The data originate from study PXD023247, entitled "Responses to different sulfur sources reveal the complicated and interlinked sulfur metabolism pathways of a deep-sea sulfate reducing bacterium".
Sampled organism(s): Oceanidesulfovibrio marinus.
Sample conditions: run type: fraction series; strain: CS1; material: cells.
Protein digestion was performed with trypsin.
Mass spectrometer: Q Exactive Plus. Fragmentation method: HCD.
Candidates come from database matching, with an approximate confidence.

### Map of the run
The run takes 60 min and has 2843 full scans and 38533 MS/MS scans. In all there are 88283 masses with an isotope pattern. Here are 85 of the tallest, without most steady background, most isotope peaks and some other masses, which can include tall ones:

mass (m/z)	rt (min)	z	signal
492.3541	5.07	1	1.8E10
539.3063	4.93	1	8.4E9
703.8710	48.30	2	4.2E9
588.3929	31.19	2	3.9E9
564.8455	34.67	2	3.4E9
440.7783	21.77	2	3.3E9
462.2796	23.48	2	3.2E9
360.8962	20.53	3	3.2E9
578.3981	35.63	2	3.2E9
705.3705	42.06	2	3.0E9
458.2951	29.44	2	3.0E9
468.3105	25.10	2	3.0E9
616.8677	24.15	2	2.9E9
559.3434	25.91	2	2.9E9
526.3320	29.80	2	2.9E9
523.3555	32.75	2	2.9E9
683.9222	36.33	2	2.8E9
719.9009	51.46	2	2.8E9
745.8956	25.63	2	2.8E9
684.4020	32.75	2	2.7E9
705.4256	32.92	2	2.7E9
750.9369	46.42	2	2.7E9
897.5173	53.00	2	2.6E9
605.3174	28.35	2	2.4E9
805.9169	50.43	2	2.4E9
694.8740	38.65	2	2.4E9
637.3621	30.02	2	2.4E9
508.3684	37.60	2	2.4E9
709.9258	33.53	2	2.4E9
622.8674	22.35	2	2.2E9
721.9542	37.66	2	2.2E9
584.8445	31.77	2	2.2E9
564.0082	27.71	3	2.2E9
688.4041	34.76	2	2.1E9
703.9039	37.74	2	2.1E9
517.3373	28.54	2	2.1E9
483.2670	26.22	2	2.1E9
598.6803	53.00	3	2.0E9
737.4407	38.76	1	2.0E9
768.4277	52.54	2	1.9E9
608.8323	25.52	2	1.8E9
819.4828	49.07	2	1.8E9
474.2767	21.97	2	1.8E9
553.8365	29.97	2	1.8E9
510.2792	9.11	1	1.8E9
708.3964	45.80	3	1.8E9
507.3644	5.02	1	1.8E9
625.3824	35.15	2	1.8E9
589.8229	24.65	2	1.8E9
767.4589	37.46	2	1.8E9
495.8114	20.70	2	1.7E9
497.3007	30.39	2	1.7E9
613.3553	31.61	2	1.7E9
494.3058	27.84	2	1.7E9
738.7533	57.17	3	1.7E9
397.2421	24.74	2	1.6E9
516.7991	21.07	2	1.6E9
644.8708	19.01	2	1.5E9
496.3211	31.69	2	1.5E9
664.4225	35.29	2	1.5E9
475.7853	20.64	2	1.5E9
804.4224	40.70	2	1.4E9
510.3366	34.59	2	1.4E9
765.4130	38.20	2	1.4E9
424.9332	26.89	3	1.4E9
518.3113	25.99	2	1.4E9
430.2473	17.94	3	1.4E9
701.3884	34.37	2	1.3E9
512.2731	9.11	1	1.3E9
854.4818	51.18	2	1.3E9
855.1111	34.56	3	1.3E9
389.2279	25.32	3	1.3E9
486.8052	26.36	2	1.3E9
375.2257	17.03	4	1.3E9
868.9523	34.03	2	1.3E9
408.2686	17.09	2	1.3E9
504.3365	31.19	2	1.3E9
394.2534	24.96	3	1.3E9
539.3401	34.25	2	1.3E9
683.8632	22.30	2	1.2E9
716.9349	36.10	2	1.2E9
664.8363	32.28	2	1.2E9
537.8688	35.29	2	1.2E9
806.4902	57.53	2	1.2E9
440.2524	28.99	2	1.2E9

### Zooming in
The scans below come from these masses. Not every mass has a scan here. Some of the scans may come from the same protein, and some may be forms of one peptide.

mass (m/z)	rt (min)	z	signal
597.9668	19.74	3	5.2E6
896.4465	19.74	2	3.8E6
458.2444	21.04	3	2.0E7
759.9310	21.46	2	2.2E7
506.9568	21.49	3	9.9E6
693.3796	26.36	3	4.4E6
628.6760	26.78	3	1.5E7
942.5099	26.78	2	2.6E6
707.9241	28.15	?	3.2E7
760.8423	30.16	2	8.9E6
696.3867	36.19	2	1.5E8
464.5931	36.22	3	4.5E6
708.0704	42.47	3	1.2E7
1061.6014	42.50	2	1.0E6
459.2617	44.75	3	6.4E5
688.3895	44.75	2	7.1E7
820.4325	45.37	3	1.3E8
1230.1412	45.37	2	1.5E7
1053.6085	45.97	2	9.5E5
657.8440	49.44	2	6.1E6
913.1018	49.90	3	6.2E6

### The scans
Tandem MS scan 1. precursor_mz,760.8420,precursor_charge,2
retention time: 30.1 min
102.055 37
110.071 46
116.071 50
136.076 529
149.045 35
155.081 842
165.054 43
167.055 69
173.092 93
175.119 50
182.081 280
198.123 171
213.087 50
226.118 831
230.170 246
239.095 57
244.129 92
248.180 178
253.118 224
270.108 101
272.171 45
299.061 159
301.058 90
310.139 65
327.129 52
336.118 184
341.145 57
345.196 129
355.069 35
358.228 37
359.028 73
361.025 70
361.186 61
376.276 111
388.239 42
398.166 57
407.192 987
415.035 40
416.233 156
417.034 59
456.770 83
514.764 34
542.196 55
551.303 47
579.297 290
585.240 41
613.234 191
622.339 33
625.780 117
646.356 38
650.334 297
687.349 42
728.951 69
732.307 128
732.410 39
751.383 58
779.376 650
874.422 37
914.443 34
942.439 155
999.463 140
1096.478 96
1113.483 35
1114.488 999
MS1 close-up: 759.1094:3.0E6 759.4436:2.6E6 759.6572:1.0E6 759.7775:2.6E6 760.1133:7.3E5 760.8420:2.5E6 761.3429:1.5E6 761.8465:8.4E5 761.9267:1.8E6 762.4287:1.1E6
Fragment matches: y1 = 182.081, y2 = 253.118, y3 = 310.139, y4 = 407.192, b1 = 345.196, b2 = 416.233, b3 = 579.297, b4 = 650.334, b5 = 779.376, b6 = 942.439, b7 = 999.463, b8 = 1114.488, b8-H2O = 1096.478, a2 = 388.239, a3 = 551.303, a4 = 622.339, a5 = 751.383, a6 = 914.443, int. PG = 155.081, int. DP = 213.087, int. PGA = 226.118, int. GDP = 270.108, int. GDPG = 327.129, int. YGD = 336.118, int. DPGA = 341.145, immonium E = 102.055, immonium Y = 136.076, cleaved tag = 230.170
Top candidate: (+229.16)-DAYAEYGDPGAY
Posterior probability: 99%
Close rivals: n/a
Protein: Branched-chain amino acid ABC transporter substrate-binding protein (DQK91_04950, A0A6P1ZNW6)

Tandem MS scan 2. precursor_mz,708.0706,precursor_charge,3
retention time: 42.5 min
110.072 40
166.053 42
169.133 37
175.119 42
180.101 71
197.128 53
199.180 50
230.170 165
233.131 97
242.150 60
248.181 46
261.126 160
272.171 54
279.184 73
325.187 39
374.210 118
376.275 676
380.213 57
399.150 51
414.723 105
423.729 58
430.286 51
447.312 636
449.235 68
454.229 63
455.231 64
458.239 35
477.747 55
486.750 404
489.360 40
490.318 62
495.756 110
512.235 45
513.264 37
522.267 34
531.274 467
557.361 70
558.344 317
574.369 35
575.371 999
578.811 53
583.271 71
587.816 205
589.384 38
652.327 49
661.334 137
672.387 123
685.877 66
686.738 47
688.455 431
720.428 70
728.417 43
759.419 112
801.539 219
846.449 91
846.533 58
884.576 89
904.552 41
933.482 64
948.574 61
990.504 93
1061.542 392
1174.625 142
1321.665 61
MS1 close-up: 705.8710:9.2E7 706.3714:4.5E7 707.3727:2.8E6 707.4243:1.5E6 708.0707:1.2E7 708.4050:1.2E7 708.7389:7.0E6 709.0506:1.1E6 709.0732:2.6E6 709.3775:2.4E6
Fragment matches: y1 = 376.275, y2 = 447.312, y3 = 575.371, y4 = 688.455, y5 = 801.539, y6 = 948.574, b2 = 430.286, b3 = 558.344, b4 = 672.387, b5 = 759.419, b6 = 846.449, b7 = 933.482, b8 = 990.504, b9 = 1061.542, b10 = 1174.625, b11 = 1321.665, y3-H2O = 557.361, y6-CH4SO = 884.576, p-CH4SO³⁺ = 686.738, int. LM(+15.99)-CO = 233.131, int. LQ = 242.150, int. LM(+15.99) = 261.126, int. LM(+15.99)L = 374.210, cleaved tag = 230.170
Top candidate: (+229.16)-SLQNSSSGALM(+15.99)LIQAK(+229.16)
Posterior probability: 99%
Close rivals: n/a
Protein: Branched-chain amino acid ABC transporter substrate-binding protein (DQK91_04950, A0A6P1ZNW6)

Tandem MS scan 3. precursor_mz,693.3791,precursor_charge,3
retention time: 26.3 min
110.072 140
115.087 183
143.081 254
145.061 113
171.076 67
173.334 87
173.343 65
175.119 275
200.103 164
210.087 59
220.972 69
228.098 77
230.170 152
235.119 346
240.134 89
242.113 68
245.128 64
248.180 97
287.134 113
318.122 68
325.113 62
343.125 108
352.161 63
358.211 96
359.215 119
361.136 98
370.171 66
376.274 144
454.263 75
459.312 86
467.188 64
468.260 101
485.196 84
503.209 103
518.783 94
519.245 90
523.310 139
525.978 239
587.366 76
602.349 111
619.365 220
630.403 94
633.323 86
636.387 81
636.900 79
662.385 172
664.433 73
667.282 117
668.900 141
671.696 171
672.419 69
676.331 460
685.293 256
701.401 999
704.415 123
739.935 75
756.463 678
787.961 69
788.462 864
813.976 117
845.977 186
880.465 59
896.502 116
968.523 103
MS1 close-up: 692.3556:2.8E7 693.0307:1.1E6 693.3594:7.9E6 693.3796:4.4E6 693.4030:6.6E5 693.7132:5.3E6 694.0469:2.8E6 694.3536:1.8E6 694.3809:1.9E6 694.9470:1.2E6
Fragment matches: y1 = 376.274, y2 = 523.310, y5 = 880.465, y6²⁺ = 619.365, y7²⁺ = 668.900, y8²⁺ = 704.415, y9²⁺ = 739.935, y10²⁺ = 788.462, y11²⁺ = 845.977, y12²⁺ = 896.502, y14²⁺ = 968.523, b2 = 143.081, b3 = 200.103, b4 = 287.134, b6 = 503.209, y2-CH4SO = 459.312, y6-CH4SO²⁺ = 587.366, y7-CH4SO²⁺ = 636.900, y8-CH4SO²⁺ = 672.419, y10-CH4SO²⁺ = 756.463, y11-CH4SO²⁺ = 813.976, b5-H2O = 370.171, b6-H2O = 485.196, a2 = 115.087, int. PAA = 240.134, int. GSTD = 361.136, int. VK(+229.16)DE = 701.401, cleaved tag = 230.170
Top candidate: AAGSTDPAAVK(+229.16)DEIM(+15.99)K(+229.16)
Posterior probability: 99%
Close rivals: n/a
Protein: Branched-chain amino acid ABC transporter substrate-binding protein (DQK91_04950, A0A6P1ZNW6)

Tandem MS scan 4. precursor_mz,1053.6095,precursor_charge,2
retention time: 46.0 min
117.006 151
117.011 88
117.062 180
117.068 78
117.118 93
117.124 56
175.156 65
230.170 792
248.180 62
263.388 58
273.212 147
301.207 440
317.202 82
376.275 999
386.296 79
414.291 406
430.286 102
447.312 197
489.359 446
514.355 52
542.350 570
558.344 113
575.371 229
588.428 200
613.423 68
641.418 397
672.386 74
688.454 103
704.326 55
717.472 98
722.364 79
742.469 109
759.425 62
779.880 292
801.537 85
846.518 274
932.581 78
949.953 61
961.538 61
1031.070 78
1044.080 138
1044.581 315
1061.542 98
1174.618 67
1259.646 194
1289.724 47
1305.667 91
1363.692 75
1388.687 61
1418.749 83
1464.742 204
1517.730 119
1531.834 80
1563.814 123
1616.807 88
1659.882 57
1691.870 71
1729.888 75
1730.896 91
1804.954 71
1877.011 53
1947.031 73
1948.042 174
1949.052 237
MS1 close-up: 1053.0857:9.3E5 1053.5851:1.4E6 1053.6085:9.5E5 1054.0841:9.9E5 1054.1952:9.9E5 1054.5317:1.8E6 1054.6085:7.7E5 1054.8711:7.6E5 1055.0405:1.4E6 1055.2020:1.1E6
Relative to scan 2, this peptide measures about 15.99 Da lighter. Shared peaks include scan 2's b5, b9, b10, y1, y2, y3, y4 and y5. Shifted by that mass: that scan's b11 to 1305.667, y6 to 932.581.
Fragment matches: y1 = 376.275, y2 = 447.312, y3 = 575.371, y4 = 688.454, y5 = 801.537, y6 = 932.581, b1 = 317.202, b2 = 430.286, b3 = 558.344, b4 = 672.386, b5 = 759.425, b9 = 1061.542, b10 = 1174.618, b11 = 1305.667, b12 = 1418.749, b13 = 1531.834, b14 = 1659.882, cleaved tag = 230.170
Top candidate: (+229.16)-SLQNSSSGALMLIQAK(+229.16)
Posterior probability: 99%
Close rivals: n/a
Protein: Branched-chain amino acid ABC transporter substrate-binding protein (DQK91_04950, A0A6P1ZNW6)

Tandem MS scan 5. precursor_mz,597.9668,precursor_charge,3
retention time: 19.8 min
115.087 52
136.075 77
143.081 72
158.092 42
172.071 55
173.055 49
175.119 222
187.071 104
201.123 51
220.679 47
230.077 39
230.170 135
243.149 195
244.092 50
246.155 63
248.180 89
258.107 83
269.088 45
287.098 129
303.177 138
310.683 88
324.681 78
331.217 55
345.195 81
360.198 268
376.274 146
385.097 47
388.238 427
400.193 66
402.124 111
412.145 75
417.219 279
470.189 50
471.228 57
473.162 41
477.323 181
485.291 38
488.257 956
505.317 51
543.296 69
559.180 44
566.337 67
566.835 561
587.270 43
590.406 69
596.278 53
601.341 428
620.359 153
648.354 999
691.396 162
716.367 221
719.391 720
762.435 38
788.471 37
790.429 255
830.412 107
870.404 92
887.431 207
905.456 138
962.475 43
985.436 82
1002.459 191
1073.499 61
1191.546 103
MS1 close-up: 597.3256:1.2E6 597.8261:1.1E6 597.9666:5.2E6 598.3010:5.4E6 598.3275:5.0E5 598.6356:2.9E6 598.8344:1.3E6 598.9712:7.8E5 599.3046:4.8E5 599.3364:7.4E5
Fragment matches: y1 = 175.119, y2 = 246.155, y3 = 303.177, y4 = 417.219, y5 = 488.257, y6 = 601.341, y7 = 716.367, y8 = 830.412, y9 = 887.431, y10 = 1002.459, y11 = 1073.499, b1 = 331.217, b2 = 388.238, b3 = 485.291, b4 = 648.354, b5 = 719.391, b6 = 790.429, b7 = 905.456, b8 = 962.475, b10 = 1191.546, y1-NH3 = 158.092, y4-NH3 = 400.193, y5-NH3 = 471.228, y9-NH3 = 870.404, y10-NH3 = 985.436, a4 = 620.359, a5 = 691.396, a6 = 762.435, int. AA-CO = 115.087, int. AA = 143.081, int. GN = 172.071, int. DG = 173.055, int. AD = 187.071, int. ND = 230.077, int. ADG = 244.092, int. AAD = 258.107, int. DGN = 287.098, int. DGND = 402.124, immonium Y = 136.075, cleaved tag = 230.170
Top candidate: (+229.16)-TGPYAADGNDIANGAR
Posterior probability: 99%
Close rivals: n/a
Protein: Branched-chain amino acid ABC transporter substrate-binding protein (DQK91_04950, A0A6P1ZNW6)

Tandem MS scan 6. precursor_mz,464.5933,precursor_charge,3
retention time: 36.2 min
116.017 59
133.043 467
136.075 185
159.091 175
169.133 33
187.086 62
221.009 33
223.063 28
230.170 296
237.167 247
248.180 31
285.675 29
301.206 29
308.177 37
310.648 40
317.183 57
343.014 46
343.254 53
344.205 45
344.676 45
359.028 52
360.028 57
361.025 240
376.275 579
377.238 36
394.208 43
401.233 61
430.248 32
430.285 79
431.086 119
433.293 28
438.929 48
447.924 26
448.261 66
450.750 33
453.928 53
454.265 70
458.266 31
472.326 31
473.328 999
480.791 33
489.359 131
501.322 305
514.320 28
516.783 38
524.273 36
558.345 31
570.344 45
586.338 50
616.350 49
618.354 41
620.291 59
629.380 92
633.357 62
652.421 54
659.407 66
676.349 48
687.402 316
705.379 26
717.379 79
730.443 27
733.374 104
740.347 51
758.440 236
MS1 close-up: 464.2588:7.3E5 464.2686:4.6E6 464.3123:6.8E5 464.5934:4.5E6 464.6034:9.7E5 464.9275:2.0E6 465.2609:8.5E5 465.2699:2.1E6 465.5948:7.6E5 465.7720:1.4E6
Fragment matches: y1 = 376.275, y2 = 489.359, y3 = 652.421, b1 = 377.238, b2 = 524.273, b4 = 740.347, b4-CH4SO = 676.349, immonium Y = 136.075, cleaved tag = 230.170
Top candidate: (+229.16)-FM(+15.99)TDYLK(+229.16)
Posterior probability: 99%
Close rivals: n/a
Protein: Branched-chain amino acid ABC transporter substrate-binding protein (DQK91_04950, A0A6P1ZNW6)
Probable second peptide in the scan: (+229.16)-LSAWAC(+57.02)PK(+229.16) (3+, m/z 464.27): b2 = 430.285, y2 = 473.328, b3 = 501.322, y3 = 633.357, b4 = 687.402, b5 = 758.440

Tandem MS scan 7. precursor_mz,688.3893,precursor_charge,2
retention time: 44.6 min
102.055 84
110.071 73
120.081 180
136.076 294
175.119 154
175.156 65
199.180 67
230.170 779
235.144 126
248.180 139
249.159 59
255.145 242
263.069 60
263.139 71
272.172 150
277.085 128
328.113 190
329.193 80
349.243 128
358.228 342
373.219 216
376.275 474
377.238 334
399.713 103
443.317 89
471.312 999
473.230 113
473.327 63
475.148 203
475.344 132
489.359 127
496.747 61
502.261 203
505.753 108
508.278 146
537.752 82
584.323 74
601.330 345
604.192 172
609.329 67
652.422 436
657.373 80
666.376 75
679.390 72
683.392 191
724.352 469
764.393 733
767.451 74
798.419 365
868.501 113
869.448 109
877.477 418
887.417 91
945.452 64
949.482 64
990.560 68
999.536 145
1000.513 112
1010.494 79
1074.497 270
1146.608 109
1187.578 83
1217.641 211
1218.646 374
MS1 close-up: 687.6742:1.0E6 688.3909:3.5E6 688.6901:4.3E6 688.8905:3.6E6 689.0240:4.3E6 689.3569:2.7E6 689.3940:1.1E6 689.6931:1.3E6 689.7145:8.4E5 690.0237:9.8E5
Against scan 6, the neutral mass is about 15.99 Da lighter. The peaks in common include that scan's b1, y1, y2 and y3. Shifted by that mass: that scan's b2 to 508.278, b4 to 724.352.
Fragment matches: y1 = 376.275, y2 = 489.359, y3 = 652.422, y4 = 767.451, y5 = 868.501, y6 = 999.536, b1 = 377.238, b2 = 508.278, b3 = 609.329, b4 = 724.352, b5 = 887.417, a1 = 349.243, immonium F = 120.081, immonium Y = 136.076, cleaved tag = 230.170
Top candidate: (+229.16)-FMTDYLK(+229.16)
Posterior probability: 99%
Close rivals: n/a
Protein: Branched-chain amino acid ABC transporter substrate-binding protein (DQK91_04950, A0A6P1ZNW6)
Probable second peptide in the scan: (+229.16)-QIPDDM(+15.99)ELIYVETPR (3+, m/z 688.69): y1 = 175.119, y2 = 272.172, y3 = 373.219, b2 = 471.312, y4 = 502.261, y5 = 601.330, b4 = 683.392, y6 = 764.393, b5 = 798.419, y7 = 877.477, b6 = 945.452, y8 = 990.560, b7 = 1074.497, b8 = 1187.578

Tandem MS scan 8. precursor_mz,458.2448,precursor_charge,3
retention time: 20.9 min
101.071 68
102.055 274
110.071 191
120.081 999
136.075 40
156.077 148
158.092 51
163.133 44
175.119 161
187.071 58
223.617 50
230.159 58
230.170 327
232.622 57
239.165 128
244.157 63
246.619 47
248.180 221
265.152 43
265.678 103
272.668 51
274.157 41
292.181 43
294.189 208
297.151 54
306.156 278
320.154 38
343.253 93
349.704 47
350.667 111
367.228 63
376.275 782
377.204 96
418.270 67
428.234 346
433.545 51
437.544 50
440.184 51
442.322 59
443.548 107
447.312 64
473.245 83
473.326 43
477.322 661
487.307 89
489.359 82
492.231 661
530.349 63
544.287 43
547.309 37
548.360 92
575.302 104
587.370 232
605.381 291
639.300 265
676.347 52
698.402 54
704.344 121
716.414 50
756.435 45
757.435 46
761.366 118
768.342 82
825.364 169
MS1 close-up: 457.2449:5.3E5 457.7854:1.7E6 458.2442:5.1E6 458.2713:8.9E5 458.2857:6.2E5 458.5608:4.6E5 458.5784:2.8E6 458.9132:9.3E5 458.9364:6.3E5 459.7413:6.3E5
Fragment matches: y1 = 376.275, y2 = 477.322, y2²⁺ = 239.165, y3 = 548.360, y4 = 605.381, b1 = 377.204, b2 = 492.231, b3 = 639.300, b4 = 768.342, b5 = 825.364, y2-H2O²⁺ = 230.159, y3-H2O = 530.349, y3-H2O²⁺ = 265.678, y4-H2O = 587.370, y4-H2O²⁺ = 294.189, y5-H2O = 716.414, b2-CH4SO = 428.234, b3-CH4SO = 575.302, b4-CH4SO = 704.344, b5-CH4SO = 761.366, int. EG = 187.071, immonium E = 102.055, immonium F = 120.081, cleaved tag = 230.170
Top candidate: (+229.16)-M(+15.99)DFEGATK(+229.16)
Posterior probability: 99%
Close rivals: n/a
Protein: Branched-chain amino acid ABC transporter substrate-binding protein (DQK91_04950, A0A6P1ZNW6)

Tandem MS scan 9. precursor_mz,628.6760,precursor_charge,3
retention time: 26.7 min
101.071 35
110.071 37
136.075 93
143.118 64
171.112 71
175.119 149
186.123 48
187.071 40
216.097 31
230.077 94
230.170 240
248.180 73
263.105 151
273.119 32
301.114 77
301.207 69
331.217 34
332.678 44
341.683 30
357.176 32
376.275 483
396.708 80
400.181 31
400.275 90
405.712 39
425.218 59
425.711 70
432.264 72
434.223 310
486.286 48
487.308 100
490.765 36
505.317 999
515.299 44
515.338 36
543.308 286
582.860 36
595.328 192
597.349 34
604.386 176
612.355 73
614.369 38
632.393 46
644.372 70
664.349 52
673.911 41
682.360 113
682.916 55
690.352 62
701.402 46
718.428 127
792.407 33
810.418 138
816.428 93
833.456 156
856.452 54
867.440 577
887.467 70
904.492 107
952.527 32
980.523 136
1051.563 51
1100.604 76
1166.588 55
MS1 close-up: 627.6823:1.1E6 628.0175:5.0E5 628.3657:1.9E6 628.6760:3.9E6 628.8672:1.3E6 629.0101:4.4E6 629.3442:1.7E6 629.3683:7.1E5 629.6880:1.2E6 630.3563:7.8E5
Fragment matches: y1 = 376.275, y2 = 505.317, y3 = 604.386, y4 = 718.428, y5 = 833.456, y6 = 904.492, b1 = 331.217, b2 = 432.264, b3 = 595.328, b4 = 682.360, b5 = 810.418, b6 = 867.440, b7 = 980.523, b8 = 1051.563, b9 = 1166.588, y2-H2O = 487.308, y4-NH3 = 701.402, y5-NH3 = 816.428, y6-NH3 = 887.467, b4-H2O = 664.349, b5-H2O = 792.407, a7 = 952.527, int. GL-CO = 143.118, int. GL = 171.112, int. AD = 187.071, int. SQ = 216.097, int. DN = 230.077, int. SQG = 273.119, int. ADN = 301.114, int. GLAD = 357.176, int. ADNV = 400.181, immonium Q = 101.071, immonium Y = 136.075, cleaved tag = 230.170
Top candidate: (+229.16)-TTYSQGLADNVEK(+229.16)
Posterior probability: 99%
Close rivals: n/a
Protein: Branched-chain amino acid ABC transporter substrate-binding protein (DQK91_04950, A0A6P1ZNW6)

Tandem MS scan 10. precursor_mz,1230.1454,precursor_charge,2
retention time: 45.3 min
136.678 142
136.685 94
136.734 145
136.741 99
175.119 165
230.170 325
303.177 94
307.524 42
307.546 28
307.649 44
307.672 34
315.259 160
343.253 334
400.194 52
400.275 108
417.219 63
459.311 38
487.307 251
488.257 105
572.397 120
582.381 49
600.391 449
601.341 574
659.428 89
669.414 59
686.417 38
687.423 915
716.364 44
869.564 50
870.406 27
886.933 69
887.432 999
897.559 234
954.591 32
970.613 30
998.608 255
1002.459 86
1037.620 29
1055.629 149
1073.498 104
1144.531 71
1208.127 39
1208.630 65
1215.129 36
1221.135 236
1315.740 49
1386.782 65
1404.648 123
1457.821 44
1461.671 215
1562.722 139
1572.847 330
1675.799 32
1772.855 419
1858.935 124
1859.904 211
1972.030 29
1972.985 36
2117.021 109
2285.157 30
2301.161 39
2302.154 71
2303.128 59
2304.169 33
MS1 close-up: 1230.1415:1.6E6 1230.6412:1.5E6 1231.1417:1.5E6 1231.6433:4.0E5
Against scan 5, the neutral mass is about 667.40 Da heavier. Shared peaks include that scan's y3, y4, y5, y6, y7, y9, y10 and y11. Shifted by that mass: that scan's b1 to 998.608 (b8 here), b2 to 1055.629 (b9 here), b4 to 1315.740 (b11 here), b5 to 1386.782 (b12 here), b6 to 1457.821 (b13 here).
Fragment matches: y1 = 175.119, y3 = 303.177, y4 = 417.219, y5 = 488.257, y6 = 601.341, y7 = 716.364, y9 = 887.432, y10 = 1002.459, y11 = 1073.498, y12 = 1144.531, y14 = 1404.648, y15 = 1461.671, y16 = 1562.722, y17 = 1675.799, y18 = 1772.855, y18²⁺ = 886.933, y20 = 1972.985, y22 = 2117.021, b1 = 343.253, b2 = 400.275, b3 = 487.307, b4 = 600.391, b5 = 687.423, b7 = 897.559, b8 = 998.608, b9 = 1055.629, b11 = 1315.740, b12 = 1386.782, b13 = 1457.821, b14 = 1572.847, b17 = 1858.935, b18 = 1972.030, b22 = 2285.157, y4-NH3 = 400.194, y9-NH3 = 870.406, b4-H2O = 582.381, b5-H2O = 669.414, b9-H2O = 1037.620, a1 = 315.259, a3 = 459.311, a4 = 572.397, a5 = 659.428, a7 = 869.564, a8 = 970.613, p-H2O²⁺ = 1221.135, cleaved tag = 230.170
Top candidate: (+229.16)-IGSLSPLTGPYAADGNDIANGAR
Posterior probability: 99%
Close rivals: n/a
Protein: Branched-chain amino acid ABC transporter substrate-binding protein (DQK91_04950, A0A6P1ZNW6)

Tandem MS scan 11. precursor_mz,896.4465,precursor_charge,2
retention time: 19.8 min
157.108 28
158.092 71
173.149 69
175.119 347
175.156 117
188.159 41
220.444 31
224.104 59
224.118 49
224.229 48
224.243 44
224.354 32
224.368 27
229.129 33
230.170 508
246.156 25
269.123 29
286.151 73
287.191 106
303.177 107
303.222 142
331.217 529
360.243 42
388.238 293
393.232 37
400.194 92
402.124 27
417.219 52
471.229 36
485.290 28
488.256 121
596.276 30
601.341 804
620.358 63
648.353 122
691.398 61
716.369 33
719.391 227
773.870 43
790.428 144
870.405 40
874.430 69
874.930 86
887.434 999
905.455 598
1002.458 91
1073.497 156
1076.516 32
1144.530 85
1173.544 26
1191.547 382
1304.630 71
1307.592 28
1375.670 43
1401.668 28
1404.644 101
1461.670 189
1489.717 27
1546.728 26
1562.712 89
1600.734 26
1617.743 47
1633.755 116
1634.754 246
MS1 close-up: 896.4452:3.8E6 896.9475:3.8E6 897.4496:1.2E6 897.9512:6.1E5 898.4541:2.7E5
Same neutral mass as scan 5, at another charge and at about the same time. Recurring here: that scan's y3, y4, y5, y6, y7, y9, y10 and y11.
Fragment matches: y1 = 175.119, y2 = 246.156, y3 = 303.177, y4 = 417.219, y5 = 488.256, y6 = 601.341, y7 = 716.369, y9 = 887.434, y10 = 1002.458, y11 = 1073.497, y12 = 1144.530, y13 = 1307.592, y14 = 1404.644, y15 = 1461.670, b1 = 331.217, b2 = 388.238, b3 = 485.290, b4 = 648.353, b5 = 719.391, b6 = 790.428, b7 = 905.455, b9 = 1076.516, b10 = 1191.547, b11 = 1304.630, b12 = 1375.670, b13 = 1489.717, b14 = 1546.728, y1-H2O = 157.108, y1-NH3 = 158.092, y2-NH3 = 229.129, y3-NH3 = 286.151, y4-NH3 = 400.194, y5-NH3 = 471.229, y9-NH3 = 870.405, b10-H2O = 1173.544, b15-NH3 = 1600.734, a1 = 303.222, a2 = 360.243, a4 = 620.358, a5 = 691.398, int. DGND = 402.124, cleaved tag = 230.170
Top candidate: (+229.16)-TGPYAADGNDIANGAR
Posterior probability: 99%
Close rivals: n/a
Protein: Branched-chain amino acid ABC transporter substrate-binding protein (DQK91_04950, A0A6P1ZNW6)

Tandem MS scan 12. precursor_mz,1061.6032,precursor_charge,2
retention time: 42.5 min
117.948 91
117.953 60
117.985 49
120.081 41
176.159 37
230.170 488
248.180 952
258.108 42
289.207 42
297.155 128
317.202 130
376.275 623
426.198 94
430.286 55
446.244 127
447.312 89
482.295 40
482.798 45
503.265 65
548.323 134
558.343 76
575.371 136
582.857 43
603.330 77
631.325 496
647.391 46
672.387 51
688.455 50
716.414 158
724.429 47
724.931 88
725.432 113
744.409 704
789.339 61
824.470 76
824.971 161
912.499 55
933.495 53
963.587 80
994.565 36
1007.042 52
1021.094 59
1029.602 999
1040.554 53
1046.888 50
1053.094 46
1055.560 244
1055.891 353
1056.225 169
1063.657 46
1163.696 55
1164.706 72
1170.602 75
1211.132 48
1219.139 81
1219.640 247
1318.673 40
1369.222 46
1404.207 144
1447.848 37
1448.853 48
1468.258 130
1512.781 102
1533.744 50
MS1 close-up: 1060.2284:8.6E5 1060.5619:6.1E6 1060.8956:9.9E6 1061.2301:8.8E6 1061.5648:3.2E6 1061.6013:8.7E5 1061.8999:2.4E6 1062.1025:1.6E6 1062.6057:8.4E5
Same neutral mass as scan 2, in a different charge state and at about the same time. Shared peaks include that scan's b2, b3, b4, y1, y2, y3 and y4.
Fragment matches: y1 = 376.275, y2 = 447.312, y3 = 575.371, y4 = 688.455, b1 = 317.202, b2 = 430.286, b3 = 558.343, b4 = 672.387, a1 = 289.207, p-CH4SO²⁺ = 1029.602, p-NH3²⁺ = 1053.094, cleaved tag = 230.170
Top candidate: (+229.16)-SLQNSSSGALM(+15.99)LIQAK(+229.16)
Posterior probability: 90%
Close rivals: n/a
Protein: Branched-chain amino acid ABC transporter substrate-binding protein (DQK91_04950, A0A6P1ZNW6)

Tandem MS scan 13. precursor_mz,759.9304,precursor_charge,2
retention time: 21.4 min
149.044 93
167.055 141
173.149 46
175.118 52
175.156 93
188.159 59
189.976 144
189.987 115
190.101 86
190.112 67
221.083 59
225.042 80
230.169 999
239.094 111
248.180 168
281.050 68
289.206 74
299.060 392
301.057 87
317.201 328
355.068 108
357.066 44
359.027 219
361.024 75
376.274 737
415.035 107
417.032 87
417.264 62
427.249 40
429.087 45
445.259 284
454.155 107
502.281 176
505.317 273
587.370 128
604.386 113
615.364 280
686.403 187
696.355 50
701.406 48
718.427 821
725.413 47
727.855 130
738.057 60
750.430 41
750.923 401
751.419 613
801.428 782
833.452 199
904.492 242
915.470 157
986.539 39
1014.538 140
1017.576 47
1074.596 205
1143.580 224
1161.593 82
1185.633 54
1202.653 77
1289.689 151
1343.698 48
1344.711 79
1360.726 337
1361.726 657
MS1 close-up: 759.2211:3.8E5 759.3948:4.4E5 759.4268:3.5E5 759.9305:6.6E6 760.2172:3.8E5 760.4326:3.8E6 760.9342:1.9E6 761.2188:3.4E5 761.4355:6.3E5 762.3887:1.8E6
Relative to scan 9, this peptide measures about 365.16 Da lighter. Recurring here: that scan's y1, y2, y3, y4, y5 and y6. Moved by the same mass: scan 9's b4 to 317.201 (b1 here), b5 to 445.259 (b2 here), b6 to 502.281 (b3 here), b7 to 615.364 (b4 here), b8 to 686.403 (b5 here).
Fragment matches: y1 = 376.274, y2 = 505.317, y3 = 604.386, y4 = 718.427, y5 = 833.452, y6 = 904.492, y7 = 1017.576, y8 = 1074.596, y9 = 1202.653, b1 = 317.201, b2 = 445.259, b3 = 502.281, b4 = 615.364, b5 = 686.403, b6 = 801.428, b7 = 915.470, b8 = 1014.538, b9 = 1143.580, y4-NH3 = 701.406, y9-NH3 = 1185.633, b2-H2O = 427.249, a1 = 289.206, a2 = 417.264, a4 = 587.370, a8 = 986.539, p-H2O²⁺ = 750.923, p-NH3²⁺ = 751.419, cleaved tag = 230.169
Top candidate: (+229.16)-SQGLADNVEK(+229.16)
Posterior probability: 99%
Close rivals: n/a
Protein: Branched-chain amino acid ABC transporter substrate-binding protein (DQK91_04950, A0A6P1ZNW6)

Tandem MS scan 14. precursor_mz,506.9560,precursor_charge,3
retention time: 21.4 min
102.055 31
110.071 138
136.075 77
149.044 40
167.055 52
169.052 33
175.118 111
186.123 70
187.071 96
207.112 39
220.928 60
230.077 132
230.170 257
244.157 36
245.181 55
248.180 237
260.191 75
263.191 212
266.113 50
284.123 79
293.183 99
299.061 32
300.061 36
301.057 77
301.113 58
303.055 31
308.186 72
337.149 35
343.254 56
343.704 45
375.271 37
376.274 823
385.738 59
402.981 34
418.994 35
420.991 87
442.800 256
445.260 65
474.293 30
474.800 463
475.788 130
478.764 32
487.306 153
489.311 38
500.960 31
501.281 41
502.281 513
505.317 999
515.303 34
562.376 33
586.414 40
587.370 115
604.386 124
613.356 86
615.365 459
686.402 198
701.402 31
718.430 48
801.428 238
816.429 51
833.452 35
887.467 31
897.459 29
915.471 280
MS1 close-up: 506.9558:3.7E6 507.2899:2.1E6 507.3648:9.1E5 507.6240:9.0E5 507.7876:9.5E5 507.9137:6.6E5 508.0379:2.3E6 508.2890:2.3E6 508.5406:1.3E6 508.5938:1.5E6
The same neutral mass as scan 13, in a different charge state and at about the same time. The peaks in common include scan 13's b5, b6, b7, y1, y2, y3, y4 and y5.
Fragment matches: y1 = 376.274, y2 = 505.317, y3 = 604.386, y4 = 718.430, y5 = 833.452, b2 = 445.260, b3 = 502.281, b4 = 615.365, b5 = 686.402, b6 = 801.428, b7 = 915.471, y2-H2O = 487.306, y2-H2O²⁺ = 244.157, y4-NH3 = 701.402, y5-NH3 = 816.429, y6-NH3 = 887.467, b7-H2O = 897.459, a4 = 587.370, p-NH3³⁺ = 501.281, int. AD = 187.071, int. DN = 230.077, int. ADN = 301.113, immonium E = 102.055, cleaved tag = 230.170
Top candidate: (+229.16)-SQGLADNVEK(+229.16)
Posterior probability: 99%
Close rivals: n/a
Protein: Branched-chain amino acid ABC transporter substrate-binding protein (DQK91_04950, A0A6P1ZNW6)

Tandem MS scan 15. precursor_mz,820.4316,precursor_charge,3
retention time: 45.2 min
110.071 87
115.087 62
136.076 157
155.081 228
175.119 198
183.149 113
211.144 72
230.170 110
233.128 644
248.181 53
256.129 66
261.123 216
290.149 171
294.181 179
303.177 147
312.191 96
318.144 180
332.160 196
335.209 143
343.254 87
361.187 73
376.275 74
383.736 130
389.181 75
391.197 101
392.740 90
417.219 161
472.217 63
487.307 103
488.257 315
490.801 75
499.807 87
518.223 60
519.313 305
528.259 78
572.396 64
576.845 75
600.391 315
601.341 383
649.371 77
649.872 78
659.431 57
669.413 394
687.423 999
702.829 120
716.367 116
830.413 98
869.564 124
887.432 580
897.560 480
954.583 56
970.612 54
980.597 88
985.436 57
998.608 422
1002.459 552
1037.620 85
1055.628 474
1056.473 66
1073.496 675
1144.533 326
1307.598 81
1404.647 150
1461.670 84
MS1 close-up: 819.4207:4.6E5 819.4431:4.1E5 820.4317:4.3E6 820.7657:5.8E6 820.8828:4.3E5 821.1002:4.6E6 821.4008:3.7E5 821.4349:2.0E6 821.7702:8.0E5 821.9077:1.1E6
The same neutral mass as scan 10, at another charge and at about the same time. Shared peaks include scan 10's y6, y7, y9, y10, y11, y12, y14 and y15.
Fragment matches: y1 = 175.119, y3 = 303.177, y4 = 417.219, y5 = 488.257, y6 = 601.341, y7 = 716.367, y8 = 830.413, y9 = 887.432, y10 = 1002.459, y11 = 1073.496, y12 = 1144.533, y13 = 1307.598, y14 = 1404.647, y14²⁺ = 702.829, y15 = 1461.670, b1 = 343.254, b3 = 487.307, b4 = 600.391, b5 = 687.423, b7 = 897.560, b8 = 998.608, b9 = 1055.628, y10-NH3 = 985.436, y11-NH3 = 1056.473, b5-H2O = 669.413, b8-H2O = 980.597, b9-H2O = 1037.620, a4 = 572.396, a5 = 659.431, a7 = 869.564, a8 = 970.612, int. GP = 155.081, int. PL-CO = 183.149, int. PL = 211.144, int. PY-CO = 233.128, int. TGP = 256.129, int. PY = 261.123, int. PLT-H2O = 294.181, int. PLT = 312.191, int. GPY = 318.144, int. PYA = 332.160, int. GPYA = 389.181, int. PYAAD = 518.223, immonium Y = 136.076, cleaved tag = 230.170
Top candidate: (+229.16)-IGSLSPLTGPYAADGNDIANGAR
Posterior probability: 99%
Close rivals: n/a
Protein: Branched-chain amino acid ABC transporter substrate-binding protein (DQK91_04950, A0A6P1ZNW6)

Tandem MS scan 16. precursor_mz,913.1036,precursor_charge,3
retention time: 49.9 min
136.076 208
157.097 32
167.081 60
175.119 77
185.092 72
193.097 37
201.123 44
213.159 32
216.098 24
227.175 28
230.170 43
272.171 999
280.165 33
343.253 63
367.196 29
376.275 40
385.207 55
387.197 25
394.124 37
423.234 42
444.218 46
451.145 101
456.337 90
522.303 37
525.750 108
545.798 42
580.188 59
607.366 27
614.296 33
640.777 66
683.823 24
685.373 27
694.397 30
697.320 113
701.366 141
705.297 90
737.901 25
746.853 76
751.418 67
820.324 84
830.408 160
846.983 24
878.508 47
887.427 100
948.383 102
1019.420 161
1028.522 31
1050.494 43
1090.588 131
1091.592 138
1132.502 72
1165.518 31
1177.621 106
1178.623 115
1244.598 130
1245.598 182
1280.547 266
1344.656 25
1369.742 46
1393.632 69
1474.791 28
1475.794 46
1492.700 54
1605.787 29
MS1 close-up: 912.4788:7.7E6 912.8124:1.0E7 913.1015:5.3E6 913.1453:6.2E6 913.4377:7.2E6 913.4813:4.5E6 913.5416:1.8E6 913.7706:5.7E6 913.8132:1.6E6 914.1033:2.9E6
Fragment matches: y1 = 175.119, y2 = 272.171, y3 = 387.197, y6 = 705.297, y7 = 820.324, y8 = 948.383, y9 = 1019.420, y10 = 1132.502, y11 = 1245.598, y12 = 1344.656, b5 = 701.366, b6 = 830.408, b7 = 887.427, b8 = 1050.494, b9 = 1165.518, b10 = 1280.547, b11 = 1393.632, b12 = 1492.700, b13 = 1605.787, y11-H2O²⁺ = 614.296, int. IV = 213.159, int. LL = 227.175, int. YDD = 394.124, int. GYDD = 451.145, immonium Y = 136.076, cleaved tag = 230.170
Top candidate: (+229.16)-DEGGIEGYDDIVLLAQDSAC(+57.02)DPR
Posterior probability: 99%
Close rivals: n/a
Protein: Branched-chain amino acid ABC transporter substrate-binding protein (DQK91_04950, A0A6P1ZNW6)

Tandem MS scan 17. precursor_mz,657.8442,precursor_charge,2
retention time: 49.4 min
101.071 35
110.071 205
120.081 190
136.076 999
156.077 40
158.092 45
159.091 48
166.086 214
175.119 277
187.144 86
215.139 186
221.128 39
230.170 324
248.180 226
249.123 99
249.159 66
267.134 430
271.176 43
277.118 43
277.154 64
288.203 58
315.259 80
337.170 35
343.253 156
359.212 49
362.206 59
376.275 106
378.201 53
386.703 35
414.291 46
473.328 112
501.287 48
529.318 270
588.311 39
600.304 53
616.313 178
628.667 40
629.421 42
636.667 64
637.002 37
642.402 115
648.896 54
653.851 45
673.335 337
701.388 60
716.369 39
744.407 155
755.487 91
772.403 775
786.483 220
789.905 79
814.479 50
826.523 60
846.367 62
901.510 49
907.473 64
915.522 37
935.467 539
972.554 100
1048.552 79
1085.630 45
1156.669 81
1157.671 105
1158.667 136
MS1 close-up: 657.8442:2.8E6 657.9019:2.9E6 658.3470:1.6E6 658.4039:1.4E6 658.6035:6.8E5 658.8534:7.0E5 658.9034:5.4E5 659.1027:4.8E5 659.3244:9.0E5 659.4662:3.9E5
Fragment matches: y1 = 166.086, y2 = 267.134, b1 = 359.212, b3 = 501.287, b4 = 616.313, b5 = 673.335, b6 = 772.403, b7 = 935.467, b8 = 1048.552, y2-H2O = 249.123, y3-H2O = 362.206, a6 = 744.407, a7 = 907.473, int. LT-CO = 187.144, int. LT = 215.139, int. YL-CO = 249.159, int. YL = 277.154, int. YLT = 378.201, immonium F = 120.081, immonium Y = 136.076, cleaved tag = 230.170
Top candidate: (+229.16)-EAADGVYLTF
Posterior probability: 99%
Close rivals: n/a
Protein: Branched-chain amino acid ABC transporter substrate-binding protein (DQK91_04950, A0A6P1ZNW6)

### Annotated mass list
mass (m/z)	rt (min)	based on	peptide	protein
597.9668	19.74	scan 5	(+229.16)-TGPYAADGNDIANGAR	Branched-chain amino acid ABC transporter substrate-binding protein (A0A6P1ZNW6)
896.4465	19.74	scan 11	(+229.16)-TGPYAADGNDIANGAR	Branched-chain amino acid ABC transporter substrate-binding protein (A0A6P1ZNW6)
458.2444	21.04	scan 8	(+229.16)-M(+15.99)DFEGATK(+229.16)	Branched-chain amino acid ABC transporter substrate-binding protein (A0A6P1ZNW6)
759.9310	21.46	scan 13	(+229.16)-SQGLADNVEK(+229.16)	Branched-chain amino acid ABC transporter substrate-binding protein (A0A6P1ZNW6)
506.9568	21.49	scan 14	(+229.16)-SQGLADNVEK(+229.16)	Branched-chain amino acid ABC transporter substrate-binding protein (A0A6P1ZNW6)
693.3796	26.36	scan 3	AAGSTDPAAVK(+229.16)DEIM(+15.99)K(+229.16)	Branched-chain amino acid ABC transporter substrate-binding protein (A0A6P1ZNW6)
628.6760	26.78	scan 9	(+229.16)-TTYSQGLADNVEK(+229.16)	Branched-chain amino acid ABC transporter substrate-binding protein (A0A6P1ZNW6)
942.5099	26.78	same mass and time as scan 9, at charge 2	(+229.16)-TTYSQGLADNVEK(+229.16)	Branched-chain amino acid ABC transporter substrate-binding protein (A0A6P1ZNW6)
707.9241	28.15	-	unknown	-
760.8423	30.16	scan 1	(+229.16)-DAYAEYGDPGAY	Branched-chain amino acid ABC transporter substrate-binding protein (A0A6P1ZNW6)
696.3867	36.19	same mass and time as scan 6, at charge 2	(+229.16)-FM(+15.99)TDYLK(+229.16)	Branched-chain amino acid ABC transporter substrate-binding protein (A0A6P1ZNW6)
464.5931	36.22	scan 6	(+229.16)-FM(+15.99)TDYLK(+229.16)	Branched-chain amino acid ABC transporter substrate-binding protein (A0A6P1ZNW6)
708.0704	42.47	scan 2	(+229.16)-SLQNSSSGALM(+15.99)LIQAK(+229.16)	Branched-chain amino acid ABC transporter substrate-binding protein (A0A6P1ZNW6)
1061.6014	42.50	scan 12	(+229.16)-SLQNSSSGALM(+15.99)LIQAK(+229.16)	Branched-chain amino acid ABC transporter substrate-binding protein (A0A6P1ZNW6)
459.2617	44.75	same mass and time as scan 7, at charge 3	(+229.16)-FMTDYLK(+229.16)	Branched-chain amino acid ABC transporter substrate-binding protein (A0A6P1ZNW6)
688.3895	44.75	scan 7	(+229.16)-FMTDYLK(+229.16)	Branched-chain amino acid ABC transporter substrate-binding protein (A0A6P1ZNW6)
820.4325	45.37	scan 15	(+229.16)-IGSLSPLTGPYAADGNDIANGAR	Branched-chain amino acid ABC transporter substrate-binding protein (A0A6P1ZNW6)
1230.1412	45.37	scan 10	(+229.16)-IGSLSPLTGPYAADGNDIANGAR	Branched-chain amino acid ABC transporter substrate-binding protein (A0A6P1ZNW6)
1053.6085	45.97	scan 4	(+229.16)-SLQNSSSGALMLIQAK(+229.16)	Branched-chain amino acid ABC transporter substrate-binding protein (A0A6P1ZNW6)
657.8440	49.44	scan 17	(+229.16)-EAADGVYLTF	Branched-chain amino acid ABC transporter substrate-binding protein (A0A6P1ZNW6)
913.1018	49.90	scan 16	(+229.16)-DEGGIEGYDDIVLLAQDSAC(+57.02)DPR	Branched-chain amino acid ABC transporter substrate-binding protein (A0A6P1ZNW6)

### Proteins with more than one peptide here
- Scans 1, 2, 3, 4, 5, 6, 7, 8, 9, 10, 11, 12, 13, 14, 15, 16 and 17: 11 peptides of Branched-chain amino acid ABC transporter substrate-binding protein (DQK91_04950, A0A6P1ZNW6). These scans cover residues 30-52, 60-82, 157-163, 174-186, 226-241, 266-275, 290-301 and 318-341 of its 377 residues.